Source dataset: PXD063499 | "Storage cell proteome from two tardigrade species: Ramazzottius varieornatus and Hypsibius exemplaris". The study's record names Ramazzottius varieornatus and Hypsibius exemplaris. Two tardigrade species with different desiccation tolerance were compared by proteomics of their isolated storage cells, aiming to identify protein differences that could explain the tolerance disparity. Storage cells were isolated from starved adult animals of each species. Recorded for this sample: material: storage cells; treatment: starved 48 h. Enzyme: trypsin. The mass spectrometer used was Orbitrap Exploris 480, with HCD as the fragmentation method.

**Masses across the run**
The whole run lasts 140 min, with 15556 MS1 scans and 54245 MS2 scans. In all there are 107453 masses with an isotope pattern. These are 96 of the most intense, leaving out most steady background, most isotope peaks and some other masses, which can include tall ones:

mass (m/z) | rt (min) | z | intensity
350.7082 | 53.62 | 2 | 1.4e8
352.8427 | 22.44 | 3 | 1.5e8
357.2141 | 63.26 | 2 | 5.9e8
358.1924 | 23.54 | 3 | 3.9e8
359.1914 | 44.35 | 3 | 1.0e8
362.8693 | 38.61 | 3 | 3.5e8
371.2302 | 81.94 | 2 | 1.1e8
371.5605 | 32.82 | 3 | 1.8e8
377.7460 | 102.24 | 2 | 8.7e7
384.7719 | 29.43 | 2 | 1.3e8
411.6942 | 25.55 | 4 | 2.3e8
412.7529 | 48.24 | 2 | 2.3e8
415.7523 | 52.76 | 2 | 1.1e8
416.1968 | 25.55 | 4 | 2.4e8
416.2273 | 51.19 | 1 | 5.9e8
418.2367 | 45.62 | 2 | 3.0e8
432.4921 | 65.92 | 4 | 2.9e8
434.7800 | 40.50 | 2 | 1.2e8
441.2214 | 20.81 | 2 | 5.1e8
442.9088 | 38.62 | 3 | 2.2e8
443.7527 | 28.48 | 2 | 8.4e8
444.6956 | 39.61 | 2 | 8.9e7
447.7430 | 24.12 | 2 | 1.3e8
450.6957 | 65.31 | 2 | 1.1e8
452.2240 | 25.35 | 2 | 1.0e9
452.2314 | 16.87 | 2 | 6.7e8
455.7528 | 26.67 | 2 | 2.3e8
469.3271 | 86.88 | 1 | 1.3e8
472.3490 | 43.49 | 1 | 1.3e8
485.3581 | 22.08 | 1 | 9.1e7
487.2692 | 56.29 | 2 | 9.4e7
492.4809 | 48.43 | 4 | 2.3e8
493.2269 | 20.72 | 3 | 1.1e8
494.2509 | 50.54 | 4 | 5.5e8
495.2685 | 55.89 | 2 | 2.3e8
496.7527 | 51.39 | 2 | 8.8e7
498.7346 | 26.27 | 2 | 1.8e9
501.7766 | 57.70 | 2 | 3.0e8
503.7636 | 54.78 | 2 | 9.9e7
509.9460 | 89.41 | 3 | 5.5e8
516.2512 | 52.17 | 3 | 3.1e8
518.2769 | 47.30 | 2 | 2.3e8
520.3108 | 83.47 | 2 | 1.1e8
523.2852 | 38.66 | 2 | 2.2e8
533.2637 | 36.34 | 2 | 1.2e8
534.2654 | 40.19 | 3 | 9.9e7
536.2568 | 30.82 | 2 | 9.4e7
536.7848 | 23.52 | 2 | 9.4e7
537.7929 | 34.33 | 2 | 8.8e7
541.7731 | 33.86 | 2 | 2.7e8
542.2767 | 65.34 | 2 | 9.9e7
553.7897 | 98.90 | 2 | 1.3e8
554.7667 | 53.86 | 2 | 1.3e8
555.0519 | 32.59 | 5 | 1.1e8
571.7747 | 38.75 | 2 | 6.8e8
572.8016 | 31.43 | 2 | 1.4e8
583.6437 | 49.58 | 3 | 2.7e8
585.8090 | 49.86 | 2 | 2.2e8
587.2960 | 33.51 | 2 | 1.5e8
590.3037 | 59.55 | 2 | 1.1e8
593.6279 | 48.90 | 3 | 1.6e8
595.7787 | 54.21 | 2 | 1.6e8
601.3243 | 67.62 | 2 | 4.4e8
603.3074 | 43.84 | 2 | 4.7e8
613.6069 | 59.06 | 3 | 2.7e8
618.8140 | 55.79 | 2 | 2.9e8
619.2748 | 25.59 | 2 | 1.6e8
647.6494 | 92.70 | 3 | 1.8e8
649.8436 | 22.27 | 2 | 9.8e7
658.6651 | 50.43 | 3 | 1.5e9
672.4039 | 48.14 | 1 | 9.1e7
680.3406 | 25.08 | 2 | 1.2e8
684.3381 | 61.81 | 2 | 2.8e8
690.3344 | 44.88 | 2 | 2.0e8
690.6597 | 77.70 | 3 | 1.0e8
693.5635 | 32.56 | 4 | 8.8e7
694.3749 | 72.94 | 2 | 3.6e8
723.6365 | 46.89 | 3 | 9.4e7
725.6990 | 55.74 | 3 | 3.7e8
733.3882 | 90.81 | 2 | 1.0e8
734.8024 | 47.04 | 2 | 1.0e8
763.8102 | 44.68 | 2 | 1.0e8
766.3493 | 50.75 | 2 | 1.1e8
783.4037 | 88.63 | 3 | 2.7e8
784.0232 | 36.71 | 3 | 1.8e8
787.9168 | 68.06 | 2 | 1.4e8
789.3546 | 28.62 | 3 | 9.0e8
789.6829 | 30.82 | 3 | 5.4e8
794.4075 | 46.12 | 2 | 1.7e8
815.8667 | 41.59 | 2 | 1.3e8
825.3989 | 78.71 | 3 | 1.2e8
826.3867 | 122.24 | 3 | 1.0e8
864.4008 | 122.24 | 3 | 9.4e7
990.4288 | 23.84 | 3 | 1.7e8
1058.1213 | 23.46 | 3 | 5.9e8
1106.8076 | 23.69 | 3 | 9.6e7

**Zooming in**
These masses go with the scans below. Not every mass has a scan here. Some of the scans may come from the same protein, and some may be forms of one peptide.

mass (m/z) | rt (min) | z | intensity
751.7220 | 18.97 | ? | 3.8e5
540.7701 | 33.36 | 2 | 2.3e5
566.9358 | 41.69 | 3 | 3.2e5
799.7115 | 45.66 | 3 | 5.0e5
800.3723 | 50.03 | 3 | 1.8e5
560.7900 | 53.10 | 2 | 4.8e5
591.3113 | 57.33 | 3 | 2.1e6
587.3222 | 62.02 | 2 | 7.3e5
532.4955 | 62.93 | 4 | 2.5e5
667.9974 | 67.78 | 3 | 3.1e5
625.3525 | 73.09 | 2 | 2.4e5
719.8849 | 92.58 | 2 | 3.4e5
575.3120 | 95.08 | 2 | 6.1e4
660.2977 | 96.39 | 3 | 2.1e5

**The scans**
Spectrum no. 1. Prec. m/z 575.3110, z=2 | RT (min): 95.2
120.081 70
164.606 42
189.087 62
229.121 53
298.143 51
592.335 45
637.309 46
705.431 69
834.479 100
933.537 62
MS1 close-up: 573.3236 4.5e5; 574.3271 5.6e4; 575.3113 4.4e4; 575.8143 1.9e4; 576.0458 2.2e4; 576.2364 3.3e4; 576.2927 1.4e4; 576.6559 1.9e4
Hits:
1. DTVELFNLAK, probable, 90%
Protein: Trans-1,2-dihydrobenzene-1,2-diol dehydrogenase (RvY_04963-1, A0A1D1V2J4)
Fragment annotation: y7 834.479, Imm-F 120.081, y6 705.431, y8 933.537, a2 189.087, b3-H2O 298.143, y5 592.335

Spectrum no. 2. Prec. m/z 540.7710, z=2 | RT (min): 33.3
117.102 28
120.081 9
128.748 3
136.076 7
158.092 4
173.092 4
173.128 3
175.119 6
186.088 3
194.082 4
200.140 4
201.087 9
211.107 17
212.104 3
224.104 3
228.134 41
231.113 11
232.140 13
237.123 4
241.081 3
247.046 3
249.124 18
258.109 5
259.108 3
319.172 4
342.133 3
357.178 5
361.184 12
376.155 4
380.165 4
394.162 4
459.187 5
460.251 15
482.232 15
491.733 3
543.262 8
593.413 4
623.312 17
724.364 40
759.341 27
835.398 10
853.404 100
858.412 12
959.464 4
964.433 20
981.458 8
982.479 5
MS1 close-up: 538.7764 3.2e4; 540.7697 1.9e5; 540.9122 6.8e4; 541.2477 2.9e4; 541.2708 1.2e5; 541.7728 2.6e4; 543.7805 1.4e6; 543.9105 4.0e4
Hits:
1. VQETYVEGR, secure, 99%
Protein: ZP domain-containing protein (RvY_14264-1, A0A1D1VQN9)
Fragment annotation: y7 853.404, b2 228.134, y6 724.364, y8-NH3 964.433, y5 623.312, b2-NH3 211.107, y8-H2O²⁺ 482.232, y4 460.251, y2 232.140, y3 361.184, y7-H2O 835.398, y8 981.458, Imm-Y 136.076, y1 175.119, int. QE 258.109, b3 357.178, int. ETY 394.162, a2 200.140, y1-NH3 158.092

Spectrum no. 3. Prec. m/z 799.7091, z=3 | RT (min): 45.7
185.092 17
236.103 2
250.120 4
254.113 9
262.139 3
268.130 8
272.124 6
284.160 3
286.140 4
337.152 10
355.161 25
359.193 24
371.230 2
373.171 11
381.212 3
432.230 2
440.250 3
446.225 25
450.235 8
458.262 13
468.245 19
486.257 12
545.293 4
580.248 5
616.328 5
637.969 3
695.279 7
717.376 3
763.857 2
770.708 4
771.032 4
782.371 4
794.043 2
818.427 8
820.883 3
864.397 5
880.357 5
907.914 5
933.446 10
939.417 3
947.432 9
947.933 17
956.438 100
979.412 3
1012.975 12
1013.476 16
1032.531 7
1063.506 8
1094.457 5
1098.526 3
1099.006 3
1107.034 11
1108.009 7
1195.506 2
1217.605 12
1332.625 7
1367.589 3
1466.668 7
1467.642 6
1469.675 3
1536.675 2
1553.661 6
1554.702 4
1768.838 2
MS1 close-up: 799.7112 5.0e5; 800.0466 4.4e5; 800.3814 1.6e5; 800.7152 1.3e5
Hits:
1. SPSTLPSSNGHDGQVDTTAVSPDK, secure, 99%
Protein: Polyprenyldihydroxybenzoate methyltransferase (RvY_11362-1, A0A1D1VPQ6)
Fragment annotation: y19²⁺ 956.438, b4-H2O 355.161, y4 446.225, y3 359.193, b5-H2O 468.245, b2 185.092, y19-NH3²⁺ 947.933, y20²⁺ M+1 1013.476, a5 458.262, y12 1217.605, b5 486.257, y20²⁺ 1012.975, y22²⁺ 1107.034, b4 373.171, y9 933.446, y19-H2O²⁺ 947.432, b3-H2O 254.113, y21²⁺ 1063.506, int. PST-H2O 268.130, y8 818.427, y10 1032.531, y13 1332.625, b3 272.124, y18²⁺ 907.914, int. PSSNGH 580.248, y17²⁺ 864.397, y6 616.328, int. PST 286.140, y5 545.293, y16²⁺ 820.883, y2 262.139, y14 1469.675, int. VSP 284.160, y7 717.376, p-NH3³⁺ 794.043, y15²⁺ 763.857

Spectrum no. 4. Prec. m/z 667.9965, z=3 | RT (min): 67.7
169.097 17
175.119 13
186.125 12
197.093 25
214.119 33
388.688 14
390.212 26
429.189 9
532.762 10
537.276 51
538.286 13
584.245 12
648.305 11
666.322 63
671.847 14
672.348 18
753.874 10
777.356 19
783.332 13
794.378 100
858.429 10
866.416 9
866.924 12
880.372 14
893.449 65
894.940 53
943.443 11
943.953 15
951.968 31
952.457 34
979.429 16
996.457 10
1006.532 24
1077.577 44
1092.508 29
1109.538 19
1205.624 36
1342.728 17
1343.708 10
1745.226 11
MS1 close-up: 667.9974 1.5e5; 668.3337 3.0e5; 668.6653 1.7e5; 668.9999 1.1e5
Hits:
1. VNGPEYHQALVQEFSQR, secure, 99%
Protein: Polyprenyldihydroxybenzoate methyltransferase (RvY_11362-1, A0A1D1VPQ6)
Fragment annotation: y6 794.378, y7 893.449, y5 666.322, y15²⁺ 894.940, y4 537.276, y9 1077.577, y10 1205.624, b2 214.119, y16²⁺ 951.968, b10-NH3 1092.508, y3 390.212, b2-NH3 197.093, y8 1006.532, y6-NH3 777.356, b10 1109.538, y11²⁺ M+1 672.348, b9-NH3 979.429, y16-NH3²⁺ M+1 943.953, y6-H2O²⁺ 388.688, y11²⁺ 671.847, y1 175.119, y14²⁺ M+1 866.924, a2 186.125, y16-NH3²⁺ 943.443, y5-H2O 648.305, b9 996.457, int. YHQ 429.189, y14²⁺ 866.416

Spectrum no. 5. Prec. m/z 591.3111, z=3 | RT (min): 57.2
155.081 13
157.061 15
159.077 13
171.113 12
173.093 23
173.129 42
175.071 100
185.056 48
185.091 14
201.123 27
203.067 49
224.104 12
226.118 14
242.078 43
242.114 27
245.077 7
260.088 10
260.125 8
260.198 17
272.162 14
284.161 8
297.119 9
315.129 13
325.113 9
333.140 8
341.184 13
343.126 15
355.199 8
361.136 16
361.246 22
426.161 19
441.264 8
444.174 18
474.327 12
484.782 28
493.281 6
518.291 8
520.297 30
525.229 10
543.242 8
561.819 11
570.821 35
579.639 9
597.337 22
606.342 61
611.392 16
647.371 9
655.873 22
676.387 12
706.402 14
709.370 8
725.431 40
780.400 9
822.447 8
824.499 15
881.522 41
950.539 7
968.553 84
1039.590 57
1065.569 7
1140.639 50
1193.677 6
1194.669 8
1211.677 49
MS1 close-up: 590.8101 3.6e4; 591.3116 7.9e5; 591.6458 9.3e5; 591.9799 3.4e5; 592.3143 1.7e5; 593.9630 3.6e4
Hits:
1. DSGTTVATASGVNHLTIK, secure, 99%
Protein: ZP domain-containing protein (RvY_14264-1, A0A1D1VQN9)
Fragment annotation: a2 175.071, y9 968.553, y12²⁺ 606.342, y10 1039.590, y11 1140.639, y12 1211.677, b2 203.067, b2-H2O 185.056, b3-H2O 242.078, int. TV-CO 173.129, y8 881.522, y6 725.431, y11²⁺ 570.821, y10²⁺ 520.297, y9²⁺ 484.782, int. TV 201.123, int. GTT-H2O 242.114, int. AT 173.093, y13²⁺ 655.873, y3 361.246, y12-H2O²⁺ 597.337, b5-H2O 444.174, y2 260.198, y5 611.392, b4 361.136, y7 824.499, b4-H2O 343.126, y14²⁺ 706.402, int. TVA 272.162, int. GT 159.077, int. AT-H2O 155.081, y4 474.327, int. VA 171.113, y11-H2O²⁺ 561.819, b3 260.088, int. GTT 260.125, a4 333.140, y8²⁺ 441.264, b6-H2O 543.242, y9-H2O 950.539, y12-H2O 1193.677

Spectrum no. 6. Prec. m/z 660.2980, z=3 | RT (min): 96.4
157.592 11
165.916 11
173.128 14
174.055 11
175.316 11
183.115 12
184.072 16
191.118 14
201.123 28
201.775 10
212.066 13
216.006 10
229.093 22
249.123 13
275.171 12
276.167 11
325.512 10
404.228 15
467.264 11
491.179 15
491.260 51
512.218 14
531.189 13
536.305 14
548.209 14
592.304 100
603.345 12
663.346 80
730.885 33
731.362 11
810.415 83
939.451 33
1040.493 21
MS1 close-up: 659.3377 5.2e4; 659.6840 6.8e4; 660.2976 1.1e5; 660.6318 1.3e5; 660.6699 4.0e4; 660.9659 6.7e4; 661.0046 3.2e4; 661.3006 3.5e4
Hits:
1. NNDGFIDYTEFATSQTR, secure, 99%
Protein: EF-hand domain-containing protein (RvY_09059-1, A0A1D1V803)
Fragment annotation: y5 592.304, y7 810.415, y6 663.346, y4 491.260, y8 939.451, b2 229.093, y9 1040.493, y3 404.228, b5 548.209, b5-NH3 531.189, b2-NH3 212.066, y2 276.167

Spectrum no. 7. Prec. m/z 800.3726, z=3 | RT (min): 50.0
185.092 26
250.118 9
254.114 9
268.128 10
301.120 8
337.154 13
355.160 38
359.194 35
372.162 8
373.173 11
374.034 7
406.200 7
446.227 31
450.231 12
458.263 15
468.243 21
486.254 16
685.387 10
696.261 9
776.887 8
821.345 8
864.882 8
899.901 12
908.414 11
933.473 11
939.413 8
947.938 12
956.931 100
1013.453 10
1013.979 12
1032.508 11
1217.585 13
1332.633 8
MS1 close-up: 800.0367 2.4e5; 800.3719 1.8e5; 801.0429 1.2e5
Hits:
1. SPSTLPSSN[Deamidated]GHDGQVDTTAVSPDK at M+1, probable, 90%
Protein: Polyprenyldihydroxybenzoate methyltransferase (RvY_11362-1, A0A1D1VPQ6)
Fragment annotation: y19²⁺ 956.931, b4-H2O 355.160, y3 359.194, y4 446.227, b2 185.092, b5-H2O 468.243, b5 486.254, a5 458.263, y12 1217.585, y19-H2O²⁺ 947.938, y18-NH3²⁺ 899.901, b4 373.173, y18²⁺ 908.414, y10 1032.508, y20²⁺ 1013.453, b3-H2O 254.114, y13 1332.633, y17²⁺ 864.882

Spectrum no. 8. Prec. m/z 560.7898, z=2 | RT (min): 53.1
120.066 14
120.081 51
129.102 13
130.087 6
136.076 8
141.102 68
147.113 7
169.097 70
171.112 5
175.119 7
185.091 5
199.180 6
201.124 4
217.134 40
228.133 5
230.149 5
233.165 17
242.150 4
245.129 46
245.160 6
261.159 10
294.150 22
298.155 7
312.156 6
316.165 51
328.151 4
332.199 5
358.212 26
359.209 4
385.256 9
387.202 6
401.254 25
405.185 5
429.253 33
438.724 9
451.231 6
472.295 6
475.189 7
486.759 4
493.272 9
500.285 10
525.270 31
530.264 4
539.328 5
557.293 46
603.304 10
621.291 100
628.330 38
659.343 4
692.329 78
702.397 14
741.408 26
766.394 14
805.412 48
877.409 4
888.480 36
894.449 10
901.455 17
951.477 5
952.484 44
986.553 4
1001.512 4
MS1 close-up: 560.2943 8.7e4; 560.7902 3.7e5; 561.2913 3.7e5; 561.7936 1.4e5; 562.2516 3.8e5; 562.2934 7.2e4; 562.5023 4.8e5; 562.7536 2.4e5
Hits:
1. APFLAPTEM[Oxidation]K, secure, 99%
Protein: Trans-1,2-dihydrobenzene-1,2-diol dehydrogenase (RvY_04963-1, A0A1D1V2J4)
Fragment annotation: y5 621.291, y6 692.329, b2 169.097, a2 141.102, Imm-F 120.081, b3 316.165, y7 805.412, int. PF 245.129, y5-CH4SO 557.293, y8 952.484, int. PF-CO 217.134, y6-CH4SO 628.330, y8-CH4SO 888.480, b4 429.253, y9²⁺ 525.270, int. PFL 358.212, a4 401.254, y2 294.150, int. FL-CO 233.165, y1-H2O 129.102, b5 500.285, int. FL 261.159, y9-CH4SO²⁺ 493.272, b3-H2O 298.155, y1 147.113, int. PTEM[Oxidation] 475.189, y1-NH3 130.087, a5 472.295, y2-CH4SO 230.149, y3-H2O 405.185, int. FLA 332.199, int. PTE 328.151

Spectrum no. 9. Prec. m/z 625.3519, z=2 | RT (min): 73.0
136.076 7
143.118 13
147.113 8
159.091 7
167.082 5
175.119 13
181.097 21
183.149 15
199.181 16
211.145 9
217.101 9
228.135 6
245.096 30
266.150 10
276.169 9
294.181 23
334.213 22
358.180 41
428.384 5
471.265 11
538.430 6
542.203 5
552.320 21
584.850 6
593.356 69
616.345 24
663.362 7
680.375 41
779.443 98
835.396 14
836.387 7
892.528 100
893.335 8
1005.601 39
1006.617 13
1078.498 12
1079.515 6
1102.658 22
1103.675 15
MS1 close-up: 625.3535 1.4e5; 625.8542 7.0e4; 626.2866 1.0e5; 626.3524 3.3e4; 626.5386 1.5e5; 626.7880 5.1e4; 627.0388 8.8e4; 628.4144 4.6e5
Hits:
1. M[Oxidation]PIIVQTYIR, secure, 99%
Protein: Polyprenyldihydroxybenzoate methyltransferase (RvY_11362-1, A0A1D1VPQ6)
Fragment annotation: y7 892.528, y6 779.443, p-CH4SO²⁺ 593.356, y5 680.375, b3 358.180, y8 1005.601, b2 245.096, p-H2O²⁺ 616.345, b3-CH4SO 294.181, y9 1102.658, b2-CH4SO 181.097, y4 552.320, int. PI-CO 183.149, y1 175.119, b4 471.265, a2 217.101, int. PI 211.145, Imm-Y 136.076, int. VQ 228.135

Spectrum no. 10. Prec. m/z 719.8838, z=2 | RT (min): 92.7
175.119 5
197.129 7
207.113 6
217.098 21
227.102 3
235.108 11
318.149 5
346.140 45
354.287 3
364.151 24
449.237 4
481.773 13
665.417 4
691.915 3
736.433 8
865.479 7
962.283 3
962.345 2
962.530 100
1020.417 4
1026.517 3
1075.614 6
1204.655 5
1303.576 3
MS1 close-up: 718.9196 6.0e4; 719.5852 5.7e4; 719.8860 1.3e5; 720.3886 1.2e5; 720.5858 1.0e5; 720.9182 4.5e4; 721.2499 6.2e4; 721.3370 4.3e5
Hits:
1. FSEIPEATIYLR, secure, 99%
Protein: ZP domain-containing protein (RvY_14264-1, A0A1D1VQN9)
Fragment annotation: y8 962.530, b3-H2O 346.140, b3 364.151, b2-H2O 217.098, y8²⁺ 481.773, b2 235.108, y6 736.433, y7 865.479, y9 1075.614, a2 207.113, y10 1204.655, y1 175.119, int. ATIY 449.237, int. PE 227.102

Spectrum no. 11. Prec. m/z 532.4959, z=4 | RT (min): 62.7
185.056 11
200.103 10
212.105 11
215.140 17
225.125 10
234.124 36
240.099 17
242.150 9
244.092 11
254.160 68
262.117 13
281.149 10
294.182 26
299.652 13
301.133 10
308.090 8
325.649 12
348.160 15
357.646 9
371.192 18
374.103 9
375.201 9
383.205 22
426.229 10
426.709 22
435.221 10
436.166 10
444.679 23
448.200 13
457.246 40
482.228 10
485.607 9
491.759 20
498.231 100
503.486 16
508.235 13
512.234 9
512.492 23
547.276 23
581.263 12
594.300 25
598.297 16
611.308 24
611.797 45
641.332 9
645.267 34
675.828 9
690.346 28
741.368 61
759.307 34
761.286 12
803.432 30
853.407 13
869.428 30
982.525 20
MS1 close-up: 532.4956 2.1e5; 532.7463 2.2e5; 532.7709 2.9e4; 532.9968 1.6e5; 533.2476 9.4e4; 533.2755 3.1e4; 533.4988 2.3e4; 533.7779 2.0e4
Hits:
1. RPEDM[Oxidation]NEQELQFHYFK, secure, 99%
Protein: EF-hand domain-containing protein (RvY_09059-1, A0A1D1V803)
Fragment annotation: b4 498.231, b2 254.160, y5 741.368, y9-NH3²⁺ 611.797, y3 457.246, b6 759.307, b5 645.267, y6 869.428, y2 294.182, y4 594.300, y9-H2O²⁺ 611.308, y8-H2O²⁺ 547.276, b7²⁺ 444.679, y6-NH3²⁺ 426.709, b3 383.205, y7 982.525, y7²⁺ 491.759, y5²⁺ 371.192, int. FHY 448.200, int. NE 244.092, b7-NH3²⁺ 436.166, y6²⁺ 435.221, y10-H2O²⁺ 675.828, int. LQ 242.150

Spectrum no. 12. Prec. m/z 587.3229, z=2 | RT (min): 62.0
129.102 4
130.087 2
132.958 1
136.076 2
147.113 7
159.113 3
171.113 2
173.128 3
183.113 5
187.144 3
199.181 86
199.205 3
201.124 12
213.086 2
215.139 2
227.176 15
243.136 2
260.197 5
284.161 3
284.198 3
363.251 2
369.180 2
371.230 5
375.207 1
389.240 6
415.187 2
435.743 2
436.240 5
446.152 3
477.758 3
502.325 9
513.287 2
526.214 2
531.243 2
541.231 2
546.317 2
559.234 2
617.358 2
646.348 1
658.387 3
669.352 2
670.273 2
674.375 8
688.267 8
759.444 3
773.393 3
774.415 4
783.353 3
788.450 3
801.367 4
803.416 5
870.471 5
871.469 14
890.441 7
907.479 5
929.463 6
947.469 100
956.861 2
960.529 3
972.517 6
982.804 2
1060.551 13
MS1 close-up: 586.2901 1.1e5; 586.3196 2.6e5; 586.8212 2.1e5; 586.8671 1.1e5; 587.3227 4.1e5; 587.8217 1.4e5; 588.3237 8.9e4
Hits:
1. IIGSEGDIEIK, secure, 99%
Protein: Trans-1,2-dihydrobenzene-1,2-diol dehydrogenase (RvY_04963-1, A0A1D1V2J4)
Fragment annotation: y9 947.469, a2 199.181, b2 227.176, y10 1060.551, y4 502.325, y6 674.375, y8 890.441, y1 147.113, y3 389.240, y9-H2O 929.463, y2 260.197, y7 803.416, b4 371.230, y1-H2O 129.102, b3 284.198, int. IE-CO 215.139, y1-NH3 130.087, int. IE 243.136, int. IG 171.113, y5 617.358

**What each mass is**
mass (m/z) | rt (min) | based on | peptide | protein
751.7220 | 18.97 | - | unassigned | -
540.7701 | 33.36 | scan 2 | VQETYVEGR | ZP domain-containing protein (A0A1D1VQN9)
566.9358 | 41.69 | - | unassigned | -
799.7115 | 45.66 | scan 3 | SPSTLPSSNGHDGQVDTTAVSPDK | Polyprenyldihydroxybenzoate methyltransferase (A0A1D1VPQ6)
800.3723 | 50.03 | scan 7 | SPSTLPSSN[Deamidated]GHDGQVDTTAVSPDK at M+1 | Polyprenyldihydroxybenzoate methyltransferase (A0A1D1VPQ6)
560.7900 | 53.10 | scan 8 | APFLAPTEM[Oxidation]K | Trans-1,2-dihydrobenzene-1,2-diol dehydrogenase (A0A1D1V2J4)
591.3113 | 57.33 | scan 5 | DSGTTVATASGVNHLTIK | ZP domain-containing protein (A0A1D1VQN9)
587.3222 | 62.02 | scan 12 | IIGSEGDIEIK | Trans-1,2-dihydrobenzene-1,2-diol dehydrogenase (A0A1D1V2J4)
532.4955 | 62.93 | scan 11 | RPEDM[Oxidation]NEQELQFHYFK | EF-hand domain-containing protein (A0A1D1V803)
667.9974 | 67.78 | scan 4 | VNGPEYHQALVQEFSQR | Polyprenyldihydroxybenzoate methyltransferase (A0A1D1VPQ6)
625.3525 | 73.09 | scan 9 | M[Oxidation]PIIVQTYIR | Polyprenyldihydroxybenzoate methyltransferase (A0A1D1VPQ6)
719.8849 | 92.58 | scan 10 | FSEIPEATIYLR | ZP domain-containing protein (A0A1D1VQN9)
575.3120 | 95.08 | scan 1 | DTVELFNLAK | Trans-1,2-dihydrobenzene-1,2-diol dehydrogenase (A0A1D1V2J4)
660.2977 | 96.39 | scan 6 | NNDGFIDYTEFATSQTR | EF-hand domain-containing protein (A0A1D1V803)

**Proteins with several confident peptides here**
- Scans 1, 8 and 12: 3 peptides of Trans-1,2-dihydrobenzene-1,2-diol dehydrogenase (RvY_04963-1, A0A1D1V2J4). These scans cover residues 113-122 and 248-268 of its 340 residues.
- Scans 2, 5 and 10: 3 peptides of ZP domain-containing protein (RvY_14264-1, A0A1D1VQN9). These scans cover residues 132-140, 243-260 and 264-275 of its 418 residues.
- Scans 3, 4, 7 and 9: 3 peptides of Polyprenyldihydroxybenzoate methyltransferase (RvY_11362-1, A0A1D1VPQ6). These scans cover residues 48-71, 100-109 and 178-194 of its 324 residues.
- Scans 6 and 11: 2 peptides of EF-hand domain-containing protein (RvY_09059-1, A0A1D1V803). These scans cover residues 78-93 and 148-164 of its 167 residues.